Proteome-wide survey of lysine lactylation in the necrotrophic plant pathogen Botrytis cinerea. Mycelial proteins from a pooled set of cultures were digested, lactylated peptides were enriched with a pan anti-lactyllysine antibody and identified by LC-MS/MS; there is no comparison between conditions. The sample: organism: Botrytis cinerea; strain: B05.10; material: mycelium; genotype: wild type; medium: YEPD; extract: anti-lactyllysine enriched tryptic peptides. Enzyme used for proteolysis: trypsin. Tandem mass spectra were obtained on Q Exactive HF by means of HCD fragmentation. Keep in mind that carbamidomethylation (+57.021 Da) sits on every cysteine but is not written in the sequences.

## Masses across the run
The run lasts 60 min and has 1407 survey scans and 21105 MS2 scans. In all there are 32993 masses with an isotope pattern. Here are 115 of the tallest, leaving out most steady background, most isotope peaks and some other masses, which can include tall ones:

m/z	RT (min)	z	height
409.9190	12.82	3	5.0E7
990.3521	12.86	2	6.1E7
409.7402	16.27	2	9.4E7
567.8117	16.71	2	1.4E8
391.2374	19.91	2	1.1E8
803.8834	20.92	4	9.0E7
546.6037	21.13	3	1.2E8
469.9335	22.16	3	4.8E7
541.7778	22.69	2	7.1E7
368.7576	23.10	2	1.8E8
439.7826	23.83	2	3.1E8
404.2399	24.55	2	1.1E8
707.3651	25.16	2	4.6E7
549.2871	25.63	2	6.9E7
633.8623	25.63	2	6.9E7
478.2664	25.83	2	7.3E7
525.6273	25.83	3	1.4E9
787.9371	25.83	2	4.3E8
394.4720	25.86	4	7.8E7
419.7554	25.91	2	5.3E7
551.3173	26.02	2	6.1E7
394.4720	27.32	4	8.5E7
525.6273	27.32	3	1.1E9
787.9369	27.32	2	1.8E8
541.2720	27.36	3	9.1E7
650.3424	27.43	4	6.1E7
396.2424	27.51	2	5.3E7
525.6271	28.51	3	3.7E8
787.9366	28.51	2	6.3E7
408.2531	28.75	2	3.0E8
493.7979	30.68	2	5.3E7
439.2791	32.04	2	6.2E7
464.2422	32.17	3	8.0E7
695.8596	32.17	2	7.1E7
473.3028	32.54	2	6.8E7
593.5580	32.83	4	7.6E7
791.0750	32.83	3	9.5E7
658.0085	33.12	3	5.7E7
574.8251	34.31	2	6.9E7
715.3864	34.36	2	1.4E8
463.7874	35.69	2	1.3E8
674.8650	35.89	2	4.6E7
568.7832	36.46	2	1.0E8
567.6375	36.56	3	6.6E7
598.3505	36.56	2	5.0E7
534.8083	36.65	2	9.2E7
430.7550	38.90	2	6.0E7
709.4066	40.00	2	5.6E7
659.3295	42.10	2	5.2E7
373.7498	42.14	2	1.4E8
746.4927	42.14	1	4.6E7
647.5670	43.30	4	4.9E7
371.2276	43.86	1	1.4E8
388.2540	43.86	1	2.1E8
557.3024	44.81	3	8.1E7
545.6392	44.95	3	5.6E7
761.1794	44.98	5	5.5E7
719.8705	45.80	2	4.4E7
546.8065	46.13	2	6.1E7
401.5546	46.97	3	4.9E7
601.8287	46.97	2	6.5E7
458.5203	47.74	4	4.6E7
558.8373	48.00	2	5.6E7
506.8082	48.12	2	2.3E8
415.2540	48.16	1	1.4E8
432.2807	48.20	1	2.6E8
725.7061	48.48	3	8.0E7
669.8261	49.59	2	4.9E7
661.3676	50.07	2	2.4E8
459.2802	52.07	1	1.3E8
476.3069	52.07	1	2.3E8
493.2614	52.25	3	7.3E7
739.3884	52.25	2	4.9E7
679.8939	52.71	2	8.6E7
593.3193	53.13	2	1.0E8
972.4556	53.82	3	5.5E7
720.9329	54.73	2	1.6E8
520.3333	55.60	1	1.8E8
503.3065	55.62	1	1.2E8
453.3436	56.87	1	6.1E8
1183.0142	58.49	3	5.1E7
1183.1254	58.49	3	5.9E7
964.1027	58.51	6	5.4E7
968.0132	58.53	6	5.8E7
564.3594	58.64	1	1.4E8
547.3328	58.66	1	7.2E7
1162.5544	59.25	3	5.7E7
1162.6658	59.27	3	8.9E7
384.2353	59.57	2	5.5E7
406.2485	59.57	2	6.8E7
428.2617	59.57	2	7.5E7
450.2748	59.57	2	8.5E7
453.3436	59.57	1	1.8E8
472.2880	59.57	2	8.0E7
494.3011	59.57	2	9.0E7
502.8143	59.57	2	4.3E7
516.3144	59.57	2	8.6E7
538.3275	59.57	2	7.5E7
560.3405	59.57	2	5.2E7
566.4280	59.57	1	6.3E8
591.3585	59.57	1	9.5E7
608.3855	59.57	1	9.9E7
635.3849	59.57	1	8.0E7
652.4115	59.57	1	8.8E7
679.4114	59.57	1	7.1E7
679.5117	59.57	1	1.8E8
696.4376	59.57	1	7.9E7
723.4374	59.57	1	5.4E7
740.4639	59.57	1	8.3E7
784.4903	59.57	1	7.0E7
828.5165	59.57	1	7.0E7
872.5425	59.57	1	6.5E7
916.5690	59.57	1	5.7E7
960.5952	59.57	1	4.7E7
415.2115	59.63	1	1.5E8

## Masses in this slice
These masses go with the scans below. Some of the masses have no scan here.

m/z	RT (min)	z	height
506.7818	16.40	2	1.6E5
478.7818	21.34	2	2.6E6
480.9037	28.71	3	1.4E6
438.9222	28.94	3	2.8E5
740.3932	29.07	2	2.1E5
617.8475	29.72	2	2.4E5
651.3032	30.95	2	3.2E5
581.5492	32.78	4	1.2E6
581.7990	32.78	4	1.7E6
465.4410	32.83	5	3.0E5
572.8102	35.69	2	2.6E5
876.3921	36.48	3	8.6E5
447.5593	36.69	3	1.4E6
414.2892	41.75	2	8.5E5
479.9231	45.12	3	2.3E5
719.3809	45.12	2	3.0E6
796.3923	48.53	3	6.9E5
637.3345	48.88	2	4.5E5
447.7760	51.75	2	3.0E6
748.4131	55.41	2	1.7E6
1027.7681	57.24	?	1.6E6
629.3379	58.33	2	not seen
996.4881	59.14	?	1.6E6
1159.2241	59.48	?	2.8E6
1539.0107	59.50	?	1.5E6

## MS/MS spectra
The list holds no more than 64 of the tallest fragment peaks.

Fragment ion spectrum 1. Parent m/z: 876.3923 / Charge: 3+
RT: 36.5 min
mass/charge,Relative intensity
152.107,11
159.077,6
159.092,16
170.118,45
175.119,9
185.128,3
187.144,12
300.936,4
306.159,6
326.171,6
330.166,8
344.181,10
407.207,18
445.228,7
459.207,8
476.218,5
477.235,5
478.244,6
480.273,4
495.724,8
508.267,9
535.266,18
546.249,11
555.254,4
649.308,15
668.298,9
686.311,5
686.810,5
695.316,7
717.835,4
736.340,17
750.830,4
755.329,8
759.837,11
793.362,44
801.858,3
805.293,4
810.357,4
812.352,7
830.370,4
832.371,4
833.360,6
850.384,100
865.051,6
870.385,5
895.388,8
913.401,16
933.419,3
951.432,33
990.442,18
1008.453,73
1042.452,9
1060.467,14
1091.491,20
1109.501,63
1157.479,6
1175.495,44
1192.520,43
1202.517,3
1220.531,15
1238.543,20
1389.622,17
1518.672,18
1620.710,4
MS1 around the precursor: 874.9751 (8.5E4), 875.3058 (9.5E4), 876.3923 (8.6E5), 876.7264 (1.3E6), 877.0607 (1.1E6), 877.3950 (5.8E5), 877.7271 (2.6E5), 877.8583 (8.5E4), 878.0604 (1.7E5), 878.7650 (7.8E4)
Interpretation: LAWHCSGTFDK(hib)ETGTGGSNGATMR
How sure: 90%
Annotation: 175.12: y1, 306.16: y2, 407.21: y3, 478.24: y4, 535.27: y5, 649.31: y6, 736.34: y7, 793.36: y8, 850.38: y9, 951.43: y10, 476.22: y10^2, 1008.45: y11, 1109.50: y12, 555.25: y12^2, 1238.54: y13, 185.13: b2, 508.27: b4, 668.30: b5, 755.33: b6, 812.35: b7, 913.40: b8, 1060.47: b9, 1175.50: b10, 1389.62: b11, 695.32: b11^2, 1518.67: b12, 759.84: b12^2, 810.36: b13^2, 832.37: y9-H2O, 833.36: y9-NH3, 933.42: y10-H2O, 990.44: y11-H2O, 495.72: y11-H2O^2, 1091.49: y12-H2O, 546.25: y12-H2O^2, 1220.53: y13-H2O, 717.84: y14-H2O^2, 895.39: b8-H2O, 1042.45: b9-H2O, 1157.48: b10-H2O, 686.31: b11-H2O^2, 686.81: b11-NH3^2, 750.83: b12-H2O^2, 480.27: a4, 870.39: prec-H2O^3, 159.08: int GT, 326.17: int K(hib)E-H2O, 330.17: int DK(hib), 344.18: int K(hib)E, 445.23: int K(hib)ET, 459.21: int DK(hib)E, 477.24: int FDK(hib), 159.09: immonium W

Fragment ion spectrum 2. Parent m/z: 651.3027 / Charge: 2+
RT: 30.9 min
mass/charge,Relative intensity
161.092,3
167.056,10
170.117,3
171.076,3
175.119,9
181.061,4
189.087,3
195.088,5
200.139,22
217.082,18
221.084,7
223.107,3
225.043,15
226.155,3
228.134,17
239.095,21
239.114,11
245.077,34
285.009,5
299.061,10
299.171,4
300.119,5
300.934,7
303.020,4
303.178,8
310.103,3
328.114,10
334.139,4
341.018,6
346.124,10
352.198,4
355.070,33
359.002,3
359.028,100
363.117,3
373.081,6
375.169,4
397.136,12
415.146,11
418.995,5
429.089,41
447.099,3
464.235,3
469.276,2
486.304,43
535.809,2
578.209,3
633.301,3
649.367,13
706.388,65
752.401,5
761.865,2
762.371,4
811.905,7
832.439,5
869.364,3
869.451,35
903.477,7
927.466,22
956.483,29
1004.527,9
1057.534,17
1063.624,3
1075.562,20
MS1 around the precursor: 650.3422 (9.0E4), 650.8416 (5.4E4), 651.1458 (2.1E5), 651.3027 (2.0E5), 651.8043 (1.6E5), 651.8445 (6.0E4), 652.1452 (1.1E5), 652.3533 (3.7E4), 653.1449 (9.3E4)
Interpretation: DETSYGYPK(hib)R
How sure: 90%
Annotation: 175.12: y1, 486.30: y3, 649.37: y4, 706.39: y5, 869.45: y6, 956.48: y7, 1057.53: y8, 245.08: b2, 346.12: b3, 469.28: y3-NH3, 328.11: b3-H2O, 415.15: b4-H2O, 578.21: b5-H2O, 217.08: a2

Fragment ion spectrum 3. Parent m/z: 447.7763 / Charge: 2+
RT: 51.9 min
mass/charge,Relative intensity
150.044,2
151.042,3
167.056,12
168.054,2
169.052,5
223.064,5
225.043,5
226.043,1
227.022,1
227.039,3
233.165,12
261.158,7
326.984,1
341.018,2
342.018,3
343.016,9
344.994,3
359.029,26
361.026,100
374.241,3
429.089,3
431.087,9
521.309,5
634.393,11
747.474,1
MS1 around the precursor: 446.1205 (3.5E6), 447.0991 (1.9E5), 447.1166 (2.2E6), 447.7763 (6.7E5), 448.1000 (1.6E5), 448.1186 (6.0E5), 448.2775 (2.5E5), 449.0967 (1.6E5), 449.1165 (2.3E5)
Interpretation: FIIFIGGK
How sure: 99%
Annotation: 747.47: y7, 261.16: b2, 374.24: b3, 521.31: b4, 634.39: b5, 233.17: a2

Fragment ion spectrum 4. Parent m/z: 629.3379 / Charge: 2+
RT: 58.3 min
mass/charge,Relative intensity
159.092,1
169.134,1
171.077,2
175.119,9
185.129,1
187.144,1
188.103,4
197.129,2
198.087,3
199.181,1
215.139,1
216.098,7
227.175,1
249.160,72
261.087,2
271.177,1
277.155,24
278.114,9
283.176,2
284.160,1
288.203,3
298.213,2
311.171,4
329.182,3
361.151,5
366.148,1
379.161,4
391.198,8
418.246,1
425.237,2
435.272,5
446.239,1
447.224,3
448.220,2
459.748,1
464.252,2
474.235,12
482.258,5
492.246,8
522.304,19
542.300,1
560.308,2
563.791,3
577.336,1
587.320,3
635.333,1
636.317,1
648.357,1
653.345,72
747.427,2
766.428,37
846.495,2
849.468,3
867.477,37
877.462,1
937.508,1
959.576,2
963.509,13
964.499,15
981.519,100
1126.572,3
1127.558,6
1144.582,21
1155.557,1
Interpretation: IYNTIMSFLR
How sure: 99%
Annotation: 175.12: y1, 288.20: y2, 435.27: y3, 522.30: y4, 653.35: y5, 766.43: y6, 867.48: y7, 981.52: y8, 1144.58: y9, 277.16: b2, 391.20: b3, 492.25: b4, 271.18: y2-NH3, 418.25: y3-NH3, 635.33: y5-H2O, 636.32: y5-NH3, 849.47: y7-H2O, 425.24: y7-H2O^2, 963.51: y8-H2O, 964.50: y8-NH3, 482.26: y8-H2O^2, 1126.57: y9-H2O, 1127.56: y9-NH3, 563.79: y9-H2O^2, 474.24: b4-H2O, 587.32: b5-H2O, 249.16: a2, 464.25: a4, 187.14: int TI-CO, 188.10: int NT-CO, 197.13: int TI-H2O, 198.09: int NT-H2O, 215.14: int TI, 216.10: int NT, 278.11: int YN, 311.17: int NTI-H2O, 329.18: int NTI, 361.15: int YNT-H2O, 366.15: int MSF, 379.16: int YNT

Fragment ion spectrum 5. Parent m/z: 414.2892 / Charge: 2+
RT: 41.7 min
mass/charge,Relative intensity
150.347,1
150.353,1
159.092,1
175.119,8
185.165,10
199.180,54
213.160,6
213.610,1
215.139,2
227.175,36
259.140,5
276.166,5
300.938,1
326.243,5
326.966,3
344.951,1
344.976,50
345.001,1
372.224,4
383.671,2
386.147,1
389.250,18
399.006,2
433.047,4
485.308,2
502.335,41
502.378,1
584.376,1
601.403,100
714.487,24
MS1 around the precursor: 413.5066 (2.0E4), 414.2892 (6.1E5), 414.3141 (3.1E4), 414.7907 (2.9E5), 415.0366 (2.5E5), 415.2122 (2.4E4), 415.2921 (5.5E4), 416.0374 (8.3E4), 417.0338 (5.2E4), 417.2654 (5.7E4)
Interpretation: ILVILTR
How sure: 95%
Annotation: 175.12: y1, 276.17: y2, 389.25: y3, 502.34: y4, 601.40: y5, 714.49: y6, 227.18: b2, 326.24: b3, 259.14: y2-NH3, 372.22: y3-NH3, 485.31: y4-NH3, 584.38: y5-NH3, 199.18: a2, 185.17: int LV-CO, 213.16: int LV, 215.14: int LT

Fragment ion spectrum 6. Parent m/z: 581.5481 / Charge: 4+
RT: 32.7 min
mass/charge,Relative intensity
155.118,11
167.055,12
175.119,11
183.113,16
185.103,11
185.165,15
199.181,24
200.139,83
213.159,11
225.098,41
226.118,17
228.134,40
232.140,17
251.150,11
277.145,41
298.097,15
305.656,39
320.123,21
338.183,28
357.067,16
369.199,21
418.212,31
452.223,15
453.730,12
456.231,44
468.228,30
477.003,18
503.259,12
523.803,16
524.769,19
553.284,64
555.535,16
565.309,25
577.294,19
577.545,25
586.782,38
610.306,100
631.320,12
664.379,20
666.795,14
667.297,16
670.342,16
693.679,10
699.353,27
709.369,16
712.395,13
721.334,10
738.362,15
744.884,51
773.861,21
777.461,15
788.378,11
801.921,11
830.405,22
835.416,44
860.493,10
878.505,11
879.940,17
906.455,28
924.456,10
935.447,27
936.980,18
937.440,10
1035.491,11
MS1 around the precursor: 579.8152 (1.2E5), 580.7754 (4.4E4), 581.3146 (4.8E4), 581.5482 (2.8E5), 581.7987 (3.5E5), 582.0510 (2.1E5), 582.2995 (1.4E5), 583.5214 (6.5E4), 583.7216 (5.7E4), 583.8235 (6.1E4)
Interpretation: NLSHLVLTLCHEAPQGPSHGR
How sure: 99%
Annotation: 175.12: y1, 232.14: y2, 369.20: y3, 185.10: y3^2, 456.23: y4, 553.28: y5, 277.15: y5^2, 610.31: y6, 305.66: y6^2, 738.36: y7, 835.42: y8, 418.21: y8^2, 906.46: y9, 453.73: y9^2, 1035.49: y10, 586.78: y11^2, 666.80: y12^2, 773.86: y14^2, 830.41: y15^2, 879.94: y16^2, 670.34: y18^3, 699.35: y19^3, 524.77: y19^4, 228.13: b2, 452.22: b4, 565.31: b5, 664.38: b6, 777.46: b7, 878.51: b8, 709.37: b12^2, 744.88: b13^2, 721.33: y7-NH3, 860.49: b8-H2O, 200.14: a2, 577.29: prec-NH3^4, 185.17: int LV-CO, 213.16: int LV, 225.10: int SH, 226.12: int PQ, 251.15: int HL, 298.10: int CH, 338.18: int LSH, 577.55: prec-NH3^4 iso1, 667.30: y12^2 iso1

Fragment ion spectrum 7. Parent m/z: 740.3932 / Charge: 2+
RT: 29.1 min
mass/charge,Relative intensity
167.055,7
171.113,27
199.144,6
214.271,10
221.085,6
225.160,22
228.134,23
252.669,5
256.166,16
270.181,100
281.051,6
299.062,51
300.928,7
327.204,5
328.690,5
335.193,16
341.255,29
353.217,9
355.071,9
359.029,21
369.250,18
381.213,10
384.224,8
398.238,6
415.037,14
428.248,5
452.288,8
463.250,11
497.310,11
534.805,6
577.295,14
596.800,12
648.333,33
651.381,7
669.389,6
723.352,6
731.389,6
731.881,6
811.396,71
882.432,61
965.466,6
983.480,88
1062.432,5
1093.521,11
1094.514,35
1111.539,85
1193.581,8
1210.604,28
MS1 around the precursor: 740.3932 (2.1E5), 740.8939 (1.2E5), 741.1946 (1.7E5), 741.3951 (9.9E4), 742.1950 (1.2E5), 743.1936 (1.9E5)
Interpretation: IGVVQTAYANGASTK
How sure: 99%
Annotation: 335.19: y3, 463.25: y5, 577.30: y6, 648.33: y7, 811.40: y8, 882.43: y9, 983.48: y10, 1111.54: y11, 1210.60: y12, 171.11: b2, 270.18: b3, 369.25: b4, 497.31: b5, 669.39: b7, 965.47: y10-H2O, 1093.52: y11-H2O, 1094.51: y11-NH3, 1193.58: y12-NH3, 596.80: y12-H2O^2, 651.38: b7-H2O, 341.26: a4, 731.39: prec-H2O^2, 731.88: prec-NH3^2, 199.14: int VV, 228.13: int VQ, 256.17: int GVV, 327.20: int VVQ, 384.22: int GVVQ, 428.25: int VVQT

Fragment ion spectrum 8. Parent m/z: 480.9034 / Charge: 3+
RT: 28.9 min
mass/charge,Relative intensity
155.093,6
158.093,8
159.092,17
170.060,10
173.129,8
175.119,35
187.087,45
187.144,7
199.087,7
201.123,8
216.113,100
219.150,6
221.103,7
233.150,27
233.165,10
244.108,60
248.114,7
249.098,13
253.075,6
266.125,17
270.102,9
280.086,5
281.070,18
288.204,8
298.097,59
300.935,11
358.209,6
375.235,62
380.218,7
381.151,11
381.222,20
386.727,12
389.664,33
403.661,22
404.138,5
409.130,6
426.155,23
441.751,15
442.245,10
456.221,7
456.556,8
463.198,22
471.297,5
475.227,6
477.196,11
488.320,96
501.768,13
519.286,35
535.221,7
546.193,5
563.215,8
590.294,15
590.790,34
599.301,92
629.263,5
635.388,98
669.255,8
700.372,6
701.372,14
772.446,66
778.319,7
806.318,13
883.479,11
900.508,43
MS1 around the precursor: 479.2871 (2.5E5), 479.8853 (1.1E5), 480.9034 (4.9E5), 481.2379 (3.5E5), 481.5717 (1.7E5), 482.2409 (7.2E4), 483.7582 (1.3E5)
Interpretation: GWCHQHFLSLR
How sure: 99%
Annotation: 175.12: y1, 288.20: y2, 375.24: y3, 488.32: y4, 635.39: y5, 772.45: y6, 386.73: y6^2, 900.51: y7, 519.29: y8^2, 599.30: y9^2, 244.11: b2, 404.14: b3, 669.26: b5, 806.32: b6, 403.66: b6^2, 477.20: b7^2, 158.09: y1-NH3, 358.21: y3-NH3, 471.30: y4-NH3, 883.48: y7-NH3, 441.75: y7-H2O^2, 442.25: y7-NH3^2, 590.29: y9-H2O^2, 590.79: y9-NH3^2, 216.11: a2, 778.32: a6, 475.23: prec-NH3^3, 173.13: int LS-CO, 201.12: int LS, 266.13: int HQ, 270.10: int CH-CO, 298.10: int CH, 426.16: int CHQ, 563.22: int CHQH, 159.09: immonium W

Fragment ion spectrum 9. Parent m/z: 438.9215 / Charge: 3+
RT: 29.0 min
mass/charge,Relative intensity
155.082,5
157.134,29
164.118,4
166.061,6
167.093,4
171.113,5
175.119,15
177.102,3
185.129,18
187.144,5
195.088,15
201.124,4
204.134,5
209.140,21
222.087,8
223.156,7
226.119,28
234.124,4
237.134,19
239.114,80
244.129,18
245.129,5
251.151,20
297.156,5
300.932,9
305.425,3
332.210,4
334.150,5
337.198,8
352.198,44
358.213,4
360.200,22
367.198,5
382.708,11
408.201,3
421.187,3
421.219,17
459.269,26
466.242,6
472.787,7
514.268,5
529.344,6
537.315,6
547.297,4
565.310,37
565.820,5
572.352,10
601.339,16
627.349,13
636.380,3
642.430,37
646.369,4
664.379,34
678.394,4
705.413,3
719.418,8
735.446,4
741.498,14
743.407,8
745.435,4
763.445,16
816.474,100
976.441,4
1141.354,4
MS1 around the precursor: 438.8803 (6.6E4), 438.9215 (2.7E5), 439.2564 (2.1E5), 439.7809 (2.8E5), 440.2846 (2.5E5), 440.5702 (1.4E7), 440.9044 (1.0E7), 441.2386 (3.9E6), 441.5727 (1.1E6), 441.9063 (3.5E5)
Interpretation: LAADKPFIVGQR
How sure: 99%
Annotation: 175.12: y1, 360.20: y3, 459.27: y4, 572.35: y5, 719.42: y6, 816.47: y7, 472.79: y8^2, 565.82: y10^2, 601.34: y11^2, 185.13: b2, 743.41: b7, 157.13: a2, 358.21: int PFI

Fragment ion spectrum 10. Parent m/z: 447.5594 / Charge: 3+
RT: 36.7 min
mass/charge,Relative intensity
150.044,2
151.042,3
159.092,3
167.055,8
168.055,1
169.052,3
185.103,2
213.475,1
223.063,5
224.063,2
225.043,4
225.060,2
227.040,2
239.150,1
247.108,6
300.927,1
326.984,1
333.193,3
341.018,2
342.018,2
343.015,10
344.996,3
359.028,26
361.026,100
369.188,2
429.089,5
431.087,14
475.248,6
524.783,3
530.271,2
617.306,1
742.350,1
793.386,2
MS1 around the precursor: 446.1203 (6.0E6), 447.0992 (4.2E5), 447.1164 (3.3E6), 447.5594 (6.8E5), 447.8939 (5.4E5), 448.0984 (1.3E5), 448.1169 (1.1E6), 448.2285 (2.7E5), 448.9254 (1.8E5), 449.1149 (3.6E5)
Interpretation: EYVRPDFTWK
How sure: 90%
Annotation: 333.19: y2, 793.39: y6, 475.25: y7^2, 524.78: y8^2, 530.27: b4-H2O, 742.35: b6-H2O, 159.09: immonium W

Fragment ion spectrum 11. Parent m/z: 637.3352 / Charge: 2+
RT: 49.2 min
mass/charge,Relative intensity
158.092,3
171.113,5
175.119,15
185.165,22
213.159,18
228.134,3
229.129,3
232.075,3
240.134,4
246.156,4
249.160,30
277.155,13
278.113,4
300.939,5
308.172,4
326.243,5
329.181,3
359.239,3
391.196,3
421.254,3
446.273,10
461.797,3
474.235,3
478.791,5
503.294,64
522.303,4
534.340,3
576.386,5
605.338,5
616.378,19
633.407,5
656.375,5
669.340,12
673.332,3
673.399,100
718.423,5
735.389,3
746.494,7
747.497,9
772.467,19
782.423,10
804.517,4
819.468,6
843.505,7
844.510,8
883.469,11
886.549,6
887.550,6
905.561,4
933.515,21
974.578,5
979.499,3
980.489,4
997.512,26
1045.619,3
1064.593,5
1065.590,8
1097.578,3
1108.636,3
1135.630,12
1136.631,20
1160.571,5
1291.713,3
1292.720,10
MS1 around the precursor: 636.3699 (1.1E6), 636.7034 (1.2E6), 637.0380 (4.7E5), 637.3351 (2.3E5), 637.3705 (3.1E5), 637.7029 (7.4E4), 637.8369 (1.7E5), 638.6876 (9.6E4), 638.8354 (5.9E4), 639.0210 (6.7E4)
Against scan 4, this peptide measures about 15.99 Da heavier. Recurring here: that scan's b2, b3, y1 and y4. Shifted by that mass: scan 4's y5 to 669.34, y6 to 782.42, y7 to 883.47, y8 to 997.51, y9 to 1160.57.
Interpretation: IYNTIM(ox)SFLR
How sure: 99%
Annotation: 175.12: y1, 522.30: y4, 669.34: y5, 782.42: y6, 883.47: y7, 997.51: y8, 1160.57: y9, 277.16: b2, 391.20: b3, 158.09: y1-NH3, 605.34: y5-CH4SO, 718.42: y6-CH4SO, 819.47: y7-CH4SO, 933.52: y8-CH4SO, 979.50: y8-H2O, 980.49: y8-NH3, 474.24: b4-H2O, 249.16: a2, 329.18: int NTI
Probable co-eluting peptide: VLIIHGIGTCAVGIGSLAR, charge 3, m/z 636.37; its peaks: 213.16: b2, 246.16: y2, 326.24: b3, 359.24: y3, 446.27: y4, 503.29: y5, 576.39: b5, 616.38: y6, 633.41: b6, 673.40: y7, 746.49: b7, 772.47: y8, 843.51: y9, 1064.59: b10, 1135.63: b11, 1291.71: b13

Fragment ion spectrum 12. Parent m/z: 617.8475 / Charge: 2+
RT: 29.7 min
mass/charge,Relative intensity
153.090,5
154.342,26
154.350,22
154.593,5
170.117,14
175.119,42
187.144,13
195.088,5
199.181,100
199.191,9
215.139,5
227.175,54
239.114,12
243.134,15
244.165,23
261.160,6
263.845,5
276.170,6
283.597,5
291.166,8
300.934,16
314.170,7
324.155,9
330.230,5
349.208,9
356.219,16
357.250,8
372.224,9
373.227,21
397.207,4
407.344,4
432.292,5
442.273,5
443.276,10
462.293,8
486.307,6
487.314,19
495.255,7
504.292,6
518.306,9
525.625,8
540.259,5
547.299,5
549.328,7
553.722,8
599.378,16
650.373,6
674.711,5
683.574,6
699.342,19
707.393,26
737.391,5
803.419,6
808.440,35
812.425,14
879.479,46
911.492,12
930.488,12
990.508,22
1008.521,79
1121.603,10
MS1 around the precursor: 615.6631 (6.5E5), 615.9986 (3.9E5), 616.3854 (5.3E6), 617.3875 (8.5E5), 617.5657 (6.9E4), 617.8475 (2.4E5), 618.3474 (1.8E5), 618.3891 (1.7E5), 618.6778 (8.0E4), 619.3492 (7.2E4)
Interpretation: ILEATGTSITTK
How sure: 99%
Annotation: 349.21: y3, 462.29: y4, 549.33: y5, 650.37: y6, 707.39: y7, 808.44: y8, 879.48: y9, 1008.52: y10, 1121.60: y11, 227.18: b2, 356.22: b3, 990.51: y10-H2O, 199.18: a2, 187.14: int IT-CO, 215.14: int IT, 243.13: int LE, 314.17: int LEA

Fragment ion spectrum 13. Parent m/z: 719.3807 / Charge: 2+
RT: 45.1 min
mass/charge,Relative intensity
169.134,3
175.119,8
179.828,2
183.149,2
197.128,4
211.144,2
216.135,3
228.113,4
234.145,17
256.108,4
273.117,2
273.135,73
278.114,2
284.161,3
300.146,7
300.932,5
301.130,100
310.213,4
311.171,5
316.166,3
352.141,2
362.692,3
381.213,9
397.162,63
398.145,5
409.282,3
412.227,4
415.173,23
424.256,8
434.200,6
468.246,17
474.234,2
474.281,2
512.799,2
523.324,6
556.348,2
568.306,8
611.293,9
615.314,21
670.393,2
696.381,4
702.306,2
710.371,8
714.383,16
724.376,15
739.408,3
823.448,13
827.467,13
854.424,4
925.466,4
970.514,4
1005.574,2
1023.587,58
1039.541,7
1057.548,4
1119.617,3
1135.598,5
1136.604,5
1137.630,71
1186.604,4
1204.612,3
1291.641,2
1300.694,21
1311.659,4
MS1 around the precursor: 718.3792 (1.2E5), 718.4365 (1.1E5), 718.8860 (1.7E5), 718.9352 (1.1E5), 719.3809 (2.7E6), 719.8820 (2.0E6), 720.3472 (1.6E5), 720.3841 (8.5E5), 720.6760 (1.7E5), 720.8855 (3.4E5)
Interpretation: HYNPVIVFSFSK
How sure: 99%
Annotation: 234.15: y2, 381.21: y3, 468.25: y4, 615.31: y5, 714.38: y6, 827.47: y7, 1023.59: y9, 1137.63: y10, 1300.69: y11, 301.13: b2, 415.17: b3, 611.29: b5, 724.38: b6, 362.69: b6^2, 823.45: b7, 412.23: b7^2, 970.51: b8, 1057.55: b9, 1204.61: b10, 1291.64: b11, 216.14: y2-H2O, 1005.57: y9-H2O, 1119.62: y10-H2O, 397.16: b3-H2O, 398.15: b3-NH3, 1039.54: b9-H2O, 1186.60: b10-H2O, 273.14: a2, 696.38: a6, 710.37: prec-H2O^2, 169.13: int PV-CO, 197.13: int PV, 278.11: int YN, 310.21: int PVI, 311.17: int NPV, 409.28: int PVIV, 424.26: int NPVI, 474.23: int YNPV, 556.35: int PVIVF

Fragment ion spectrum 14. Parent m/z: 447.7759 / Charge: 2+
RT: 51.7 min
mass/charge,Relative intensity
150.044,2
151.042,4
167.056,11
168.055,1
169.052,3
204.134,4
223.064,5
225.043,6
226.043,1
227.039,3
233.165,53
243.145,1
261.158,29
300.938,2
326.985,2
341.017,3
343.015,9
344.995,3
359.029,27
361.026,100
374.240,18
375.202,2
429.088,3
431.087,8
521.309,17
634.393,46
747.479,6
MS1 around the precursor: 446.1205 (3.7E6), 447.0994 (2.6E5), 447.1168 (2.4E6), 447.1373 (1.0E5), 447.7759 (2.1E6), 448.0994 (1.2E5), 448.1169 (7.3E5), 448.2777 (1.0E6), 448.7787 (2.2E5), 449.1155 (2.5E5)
Same precursor as scan 3 and at about the same time. Recurring here: scan 3's b2, b3, b4, b5 and y7.
Interpretation: FIIFIGGK
How sure: 99%
Annotation: 204.13: y2, 747.48: y7, 261.16: b2, 374.24: b3, 521.31: b4, 634.39: b5, 243.15: b2-H2O, 233.17: a2, 375.20: int FIGG

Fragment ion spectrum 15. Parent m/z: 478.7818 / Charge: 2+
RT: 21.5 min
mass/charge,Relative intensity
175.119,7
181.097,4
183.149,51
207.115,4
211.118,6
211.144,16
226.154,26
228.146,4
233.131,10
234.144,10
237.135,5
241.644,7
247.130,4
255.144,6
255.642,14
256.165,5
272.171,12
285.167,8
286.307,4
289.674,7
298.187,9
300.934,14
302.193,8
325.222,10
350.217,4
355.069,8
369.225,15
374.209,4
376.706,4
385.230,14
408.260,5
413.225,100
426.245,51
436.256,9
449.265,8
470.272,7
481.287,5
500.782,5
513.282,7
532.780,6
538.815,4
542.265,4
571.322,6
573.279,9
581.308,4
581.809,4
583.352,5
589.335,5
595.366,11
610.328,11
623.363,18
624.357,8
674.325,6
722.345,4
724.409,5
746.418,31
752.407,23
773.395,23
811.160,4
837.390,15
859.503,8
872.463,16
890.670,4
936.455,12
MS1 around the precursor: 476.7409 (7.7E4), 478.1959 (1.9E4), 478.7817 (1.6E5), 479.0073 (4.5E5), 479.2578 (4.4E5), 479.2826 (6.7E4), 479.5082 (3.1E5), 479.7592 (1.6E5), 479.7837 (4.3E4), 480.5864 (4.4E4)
Interpretation: PIYLHVSK
How sure: 90%
Annotation: 234.14: y2, 470.27: y4, 583.35: y5, 746.42: y6, 859.50: y7, 211.14: b2, 374.21: b3, 183.15: a2

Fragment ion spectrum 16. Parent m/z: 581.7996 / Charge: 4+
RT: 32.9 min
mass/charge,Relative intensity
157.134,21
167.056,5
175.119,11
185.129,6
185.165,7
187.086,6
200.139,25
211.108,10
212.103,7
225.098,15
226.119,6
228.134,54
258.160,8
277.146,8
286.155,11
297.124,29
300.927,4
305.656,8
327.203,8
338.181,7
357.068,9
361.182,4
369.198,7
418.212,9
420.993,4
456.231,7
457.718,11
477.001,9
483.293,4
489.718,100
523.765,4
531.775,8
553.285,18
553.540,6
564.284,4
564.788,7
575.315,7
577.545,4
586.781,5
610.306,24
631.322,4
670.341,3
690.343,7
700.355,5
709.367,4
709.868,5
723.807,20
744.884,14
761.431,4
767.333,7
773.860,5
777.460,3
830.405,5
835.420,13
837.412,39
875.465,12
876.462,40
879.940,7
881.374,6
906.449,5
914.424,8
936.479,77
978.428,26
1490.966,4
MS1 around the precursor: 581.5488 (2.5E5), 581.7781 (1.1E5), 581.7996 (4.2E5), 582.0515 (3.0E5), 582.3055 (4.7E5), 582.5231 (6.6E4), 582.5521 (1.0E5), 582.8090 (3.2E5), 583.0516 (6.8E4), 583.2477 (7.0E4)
Interpretation: NLSHLVLTLCHEAPQGPSHGR as its M+1 isotope
How sure: 99%
Annotation: 175.12: y1, 369.20: y3, 456.23: y4, 553.29: y5, 277.15: y5^2, 610.31: y6, 305.66: y6^2, 835.42: y8, 418.21: y8^2, 906.45: y9, 586.78: y11^2, 773.86: y14^2, 830.41: y15^2, 879.94: y16^2, 936.48: y17^2, 670.34: y18^3, 228.13: b2, 777.46: b7, 709.37: b12^2, 744.88: b13^2, 211.11: b2-NH3, 700.36: b12-H2O^2, 200.14: a2, 338.18: int LSH, 709.87: b12^2 iso1

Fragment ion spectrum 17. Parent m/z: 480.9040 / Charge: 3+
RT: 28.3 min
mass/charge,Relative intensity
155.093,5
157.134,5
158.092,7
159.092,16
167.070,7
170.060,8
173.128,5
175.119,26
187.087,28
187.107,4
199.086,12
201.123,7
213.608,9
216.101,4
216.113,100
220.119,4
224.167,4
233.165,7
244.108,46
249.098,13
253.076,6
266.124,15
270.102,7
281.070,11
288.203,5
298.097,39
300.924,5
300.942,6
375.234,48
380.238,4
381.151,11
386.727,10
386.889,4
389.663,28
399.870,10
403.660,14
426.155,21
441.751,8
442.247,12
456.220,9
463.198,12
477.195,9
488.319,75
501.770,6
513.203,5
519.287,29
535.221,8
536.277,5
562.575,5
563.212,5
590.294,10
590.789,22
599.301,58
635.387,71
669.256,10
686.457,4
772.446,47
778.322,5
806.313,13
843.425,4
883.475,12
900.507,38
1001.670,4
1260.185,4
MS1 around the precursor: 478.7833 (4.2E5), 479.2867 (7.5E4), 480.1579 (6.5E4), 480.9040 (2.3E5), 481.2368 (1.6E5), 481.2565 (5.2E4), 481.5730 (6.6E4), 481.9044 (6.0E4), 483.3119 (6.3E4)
The same precursor as scan 8. Shared peaks include scan 8's y3, y4, y5, y6, y6^2, y7, y8^2 and y9^2.
Interpretation: GWCHQHFLSLR
How sure: 99%
Annotation: 175.12: y1, 288.20: y2, 375.23: y3, 488.32: y4, 635.39: y5, 772.45: y6, 386.73: y6^2, 900.51: y7, 519.29: y8^2, 599.30: y9^2, 399.87: y9^3, 244.11: b2, 669.26: b5, 806.31: b6, 403.66: b6^2, 477.20: b7^2, 158.09: y1-NH3, 883.48: y7-NH3, 441.75: y7-H2O^2, 442.25: y7-NH3^2, 590.29: y9-H2O^2, 590.79: y9-NH3^2, 216.11: a2, 778.32: a6, 173.13: int LS-CO, 201.12: int LS, 266.12: int HQ, 270.10: int CH-CO, 298.10: int CH, 426.16: int CHQ, 563.21: int CHQH, 159.09: immonium W

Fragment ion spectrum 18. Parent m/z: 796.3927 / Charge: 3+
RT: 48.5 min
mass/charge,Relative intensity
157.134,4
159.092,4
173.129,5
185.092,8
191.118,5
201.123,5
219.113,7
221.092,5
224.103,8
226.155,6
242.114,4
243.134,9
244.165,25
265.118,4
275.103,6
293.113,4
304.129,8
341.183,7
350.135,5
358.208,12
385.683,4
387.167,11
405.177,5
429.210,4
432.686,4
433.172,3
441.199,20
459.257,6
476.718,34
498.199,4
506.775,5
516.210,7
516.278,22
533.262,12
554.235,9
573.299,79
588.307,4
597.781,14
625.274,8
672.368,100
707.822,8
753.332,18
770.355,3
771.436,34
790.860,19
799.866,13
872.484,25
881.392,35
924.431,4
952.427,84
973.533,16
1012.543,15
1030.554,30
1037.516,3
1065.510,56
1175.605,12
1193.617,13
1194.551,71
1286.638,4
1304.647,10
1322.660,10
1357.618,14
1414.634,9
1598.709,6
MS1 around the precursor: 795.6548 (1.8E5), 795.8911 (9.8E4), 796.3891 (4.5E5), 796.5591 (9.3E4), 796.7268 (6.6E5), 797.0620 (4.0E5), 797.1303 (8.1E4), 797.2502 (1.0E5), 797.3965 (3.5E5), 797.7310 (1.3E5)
Interpretation: (pyro)-QGTFHAQQAIEYGTTVVGGTNPK
How sure: 99%
Annotation: 244.17: y2, 358.21: y3, 459.26: y4, 516.28: y5, 573.30: y6, 672.37: y7, 771.44: y8, 872.48: y9, 973.53: y10, 1030.55: y11, 1193.62: y12, 1322.66: y13, 554.24: b5, 625.27: b6, 753.33: b7, 881.39: b8, 441.20: b8^2, 952.43: b9, 476.72: b9^2, 1065.51: b10, 533.26: b10^2, 1194.55: b11, 597.78: b11^2, 1357.62: b12, 1414.63: b13, 707.82: b13^2, 226.16: y2-H2O, 341.18: y3-NH3, 1012.54: y11-H2O, 506.78: y11-H2O^2, 1175.61: y12-H2O, 588.31: y12-H2O^2, 1304.65: y13-H2O, 432.69: b8-NH3^2, 799.87: b15-H2O^2, 242.11: a3, 924.43: a9, 1037.52: a10, 173.13: int TV-CO, 201.12: int TV, 221.09: int YG, 243.13: int IE, 265.12: int EY-CO, 275.10: int EY-H2O, 293.11: int EY, 350.14: int EYG

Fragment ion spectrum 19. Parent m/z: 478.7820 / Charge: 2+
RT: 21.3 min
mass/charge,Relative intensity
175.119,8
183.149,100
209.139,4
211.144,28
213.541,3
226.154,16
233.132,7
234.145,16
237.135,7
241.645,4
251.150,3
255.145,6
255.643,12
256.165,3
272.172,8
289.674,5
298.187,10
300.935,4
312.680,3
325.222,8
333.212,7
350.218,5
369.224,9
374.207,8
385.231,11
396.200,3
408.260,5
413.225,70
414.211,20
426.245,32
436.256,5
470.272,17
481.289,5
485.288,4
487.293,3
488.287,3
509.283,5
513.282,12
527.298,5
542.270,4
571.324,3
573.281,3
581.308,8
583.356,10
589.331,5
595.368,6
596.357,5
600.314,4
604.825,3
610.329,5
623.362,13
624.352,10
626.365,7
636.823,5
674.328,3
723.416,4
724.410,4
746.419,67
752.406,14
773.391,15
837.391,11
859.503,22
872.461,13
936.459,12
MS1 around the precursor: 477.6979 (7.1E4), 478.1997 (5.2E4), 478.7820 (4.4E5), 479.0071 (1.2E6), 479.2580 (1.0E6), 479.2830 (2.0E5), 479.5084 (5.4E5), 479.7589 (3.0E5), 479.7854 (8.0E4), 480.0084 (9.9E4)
Same precursor as scan 15 and at about the same time. Recurring here: that scan's b2, b3, y2, y4, y5, y6 and y7.
Interpretation: PIYLHVSK
How sure: 99%
Annotation: 234.15: y2, 333.21: y3, 470.27: y4, 583.36: y5, 746.42: y6, 859.50: y7, 211.14: b2, 374.21: b3, 487.29: b4, 624.35: b5, 312.68: b5^2, 723.42: b6, 183.15: a2, 596.36: a5, 350.22: int LHV, 414.21: int YLH, 513.28: int YLHV, 527.30: int IYLH

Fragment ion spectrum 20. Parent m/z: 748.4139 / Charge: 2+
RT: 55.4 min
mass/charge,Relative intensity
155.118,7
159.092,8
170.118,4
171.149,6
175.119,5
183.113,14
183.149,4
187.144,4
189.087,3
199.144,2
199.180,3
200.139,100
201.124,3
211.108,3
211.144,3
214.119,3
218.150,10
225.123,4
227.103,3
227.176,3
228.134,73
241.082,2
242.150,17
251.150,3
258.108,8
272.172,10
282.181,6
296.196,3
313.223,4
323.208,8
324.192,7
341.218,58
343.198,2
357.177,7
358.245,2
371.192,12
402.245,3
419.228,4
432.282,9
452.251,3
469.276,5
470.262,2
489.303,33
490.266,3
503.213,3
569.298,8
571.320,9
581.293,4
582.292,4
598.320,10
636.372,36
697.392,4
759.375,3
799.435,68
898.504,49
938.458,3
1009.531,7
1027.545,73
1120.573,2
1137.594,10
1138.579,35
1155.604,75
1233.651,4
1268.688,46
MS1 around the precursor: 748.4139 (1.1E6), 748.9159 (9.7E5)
Interpretation: NLLQEVYFGK(hib)AK
How sure: 90%
Annotation: 218.15: y2, 432.28: y3, 489.30: y4, 636.37: y5, 799.44: y6, 898.50: y7, 1027.55: y8, 1155.60: y9, 1268.69: y10, 228.13: b2, 341.22: b3, 469.28: b4, 598.32: b5, 697.39: b6, 201.12: y2-NH3, 1009.53: y8-H2O, 1137.59: y9-H2O, 1138.58: y9-NH3, 569.30: y9-H2O^2, 211.11: b2-NH3, 323.21: b3-H2O, 324.19: b3-NH3, 452.25: b4-NH3, 581.29: b5-NH3, 200.14: a2, 313.22: a3, 199.18: int LL-CO, 227.18: int LL, 242.15: int LQ, 258.11: int QE, 343.20: int GK(hib)A, 357.18: int QEV, 371.19: int LQE, 419.23: int FGK(hib), 470.26: int LQEV, 490.27: int FGK(hib)A, 582.29: int YFGK(hib)

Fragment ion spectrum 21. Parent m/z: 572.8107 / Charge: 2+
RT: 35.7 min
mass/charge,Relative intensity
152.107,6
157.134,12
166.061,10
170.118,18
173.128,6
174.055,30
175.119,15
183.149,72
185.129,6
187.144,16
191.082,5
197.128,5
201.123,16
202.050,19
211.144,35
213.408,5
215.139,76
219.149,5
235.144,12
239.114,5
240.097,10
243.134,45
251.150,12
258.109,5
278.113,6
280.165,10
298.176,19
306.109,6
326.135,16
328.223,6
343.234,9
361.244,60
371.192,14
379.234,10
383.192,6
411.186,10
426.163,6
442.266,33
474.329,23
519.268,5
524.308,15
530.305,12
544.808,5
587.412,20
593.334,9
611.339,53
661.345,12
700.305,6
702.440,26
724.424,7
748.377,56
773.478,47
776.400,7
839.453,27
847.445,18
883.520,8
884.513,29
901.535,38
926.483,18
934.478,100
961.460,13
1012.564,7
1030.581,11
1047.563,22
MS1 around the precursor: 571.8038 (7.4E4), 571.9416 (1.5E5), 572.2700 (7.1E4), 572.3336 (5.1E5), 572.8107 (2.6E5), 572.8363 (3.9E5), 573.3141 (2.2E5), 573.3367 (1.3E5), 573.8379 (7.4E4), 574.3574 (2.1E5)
Interpretation: PLSVSMGNAIR
How sure: 99%
Annotation: 175.12: y1, 530.31: y5, 661.35: y6, 748.38: y7, 847.45: y8, 934.48: y9, 1047.56: y10, 211.14: b2, 298.18: b3, 280.17: b3-H2O, 379.23: b4-H2O, 183.15: a2

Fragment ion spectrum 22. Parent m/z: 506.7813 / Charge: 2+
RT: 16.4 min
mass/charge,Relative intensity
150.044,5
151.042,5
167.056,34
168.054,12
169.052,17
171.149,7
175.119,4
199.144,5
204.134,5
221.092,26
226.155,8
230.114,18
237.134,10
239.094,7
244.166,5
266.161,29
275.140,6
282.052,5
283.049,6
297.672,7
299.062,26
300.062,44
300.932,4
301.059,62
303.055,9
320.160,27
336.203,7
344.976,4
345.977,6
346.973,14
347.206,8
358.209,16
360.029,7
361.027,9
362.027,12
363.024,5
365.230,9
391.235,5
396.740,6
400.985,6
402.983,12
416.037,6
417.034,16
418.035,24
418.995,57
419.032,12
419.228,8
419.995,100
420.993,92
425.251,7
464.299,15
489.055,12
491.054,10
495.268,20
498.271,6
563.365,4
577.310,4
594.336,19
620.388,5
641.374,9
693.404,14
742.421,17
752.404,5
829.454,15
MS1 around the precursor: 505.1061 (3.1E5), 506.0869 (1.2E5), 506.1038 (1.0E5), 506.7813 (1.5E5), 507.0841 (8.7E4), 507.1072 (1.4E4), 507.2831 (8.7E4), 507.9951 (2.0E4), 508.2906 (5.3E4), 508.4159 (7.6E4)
Interpretation: YGVVVHKPN
How sure: 99%
Annotation: 230.11: y2, 358.21: y3, 495.27: y4, 594.34: y5, 297.67: y5^2, 693.40: y6, 347.21: y6^2, 396.74: y7^2, 425.25: y8^2, 221.09: b2, 320.16: b3, 419.23: b4, 577.31: y5-NH3, 391.24: a4, 498.27: prec-NH3^2

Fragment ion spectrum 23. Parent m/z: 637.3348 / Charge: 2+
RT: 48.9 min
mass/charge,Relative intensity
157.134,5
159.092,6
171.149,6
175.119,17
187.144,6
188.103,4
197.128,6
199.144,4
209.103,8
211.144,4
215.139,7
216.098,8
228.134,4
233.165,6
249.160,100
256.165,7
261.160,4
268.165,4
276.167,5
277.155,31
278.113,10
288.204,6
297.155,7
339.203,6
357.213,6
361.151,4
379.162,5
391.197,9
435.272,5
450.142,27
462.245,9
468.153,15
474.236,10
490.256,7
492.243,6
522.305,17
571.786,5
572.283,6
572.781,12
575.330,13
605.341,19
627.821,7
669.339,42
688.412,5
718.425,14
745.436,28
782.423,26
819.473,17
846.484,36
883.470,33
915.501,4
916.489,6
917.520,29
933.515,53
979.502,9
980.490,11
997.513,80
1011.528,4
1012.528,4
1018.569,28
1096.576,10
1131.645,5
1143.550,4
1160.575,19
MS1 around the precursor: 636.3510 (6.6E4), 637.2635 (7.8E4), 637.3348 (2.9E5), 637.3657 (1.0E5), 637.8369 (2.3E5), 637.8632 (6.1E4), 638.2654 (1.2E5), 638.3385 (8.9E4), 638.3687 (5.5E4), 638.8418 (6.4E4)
Same precursor as scan 11 and at about the same time. Shared peaks include that scan's b3, y1, y4, y5, y6, y7, y8 and y9.
Interpretation: IYNTIM(ox)SFLR
How sure: 99%
Annotation: 175.12: y1, 288.20: y2, 435.27: y3, 522.31: y4, 669.34: y5, 782.42: y6, 883.47: y7, 997.51: y8, 1160.58: y9, 277.16: b2, 391.20: b3, 492.24: b4, 605.34: y5-CH4SO, 718.43: y6-CH4SO, 819.47: y7-CH4SO, 933.52: y8-CH4SO, 979.50: y8-H2O, 980.49: y8-NH3, 490.26: y8-H2O^2, 1096.58: y9-CH4SO, 1143.55: y9-NH3, 571.79: y9-H2O^2, 572.28: y9-NH3^2, 474.24: b4-H2O, 249.16: a2, 187.14: int TI-CO, 188.10: int NT-CO, 197.13: int TI-H2O, 215.14: int TI, 216.10: int NT, 233.17: int FL-CO, 261.16: int FL, 278.11: int YN, 361.15: int YNT-H2O, 379.16: int YNT

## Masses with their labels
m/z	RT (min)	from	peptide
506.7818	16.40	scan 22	YGVVVHKPN
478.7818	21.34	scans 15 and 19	PIYLHVSK
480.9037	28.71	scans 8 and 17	GWCHQHFLSLR
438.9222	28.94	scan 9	LAADKPFIVGQR
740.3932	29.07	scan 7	IGVVQTAYANGASTK
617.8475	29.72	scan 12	ILEATGTSITTK
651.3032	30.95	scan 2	DETSYGYPK(hib)R
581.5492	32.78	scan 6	NLSHLVLTLCHEAPQGPSHGR
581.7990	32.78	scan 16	NLSHLVLTLCHEAPQGPSHGR as its M+1 isotope
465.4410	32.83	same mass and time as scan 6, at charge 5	NLSHLVLTLCHEAPQGPSHGR
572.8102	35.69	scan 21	PLSVSMGNAIR
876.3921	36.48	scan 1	LAWHCSGTFDK(hib)ETGTGGSNGATMR
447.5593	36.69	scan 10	EYVRPDFTWK
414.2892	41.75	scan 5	ILVILTR
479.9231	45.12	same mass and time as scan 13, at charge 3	HYNPVIVFSFSK
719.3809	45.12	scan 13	HYNPVIVFSFSK
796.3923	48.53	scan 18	(pyro)-QGTFHAQQAIEYGTTVVGGTNPK
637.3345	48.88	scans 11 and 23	IYNTIM(ox)SFLR
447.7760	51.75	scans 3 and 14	FIIFIGGK
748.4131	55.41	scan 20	NLLQEVYFGK(hib)AK
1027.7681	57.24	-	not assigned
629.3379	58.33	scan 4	IYNTIMSFLR
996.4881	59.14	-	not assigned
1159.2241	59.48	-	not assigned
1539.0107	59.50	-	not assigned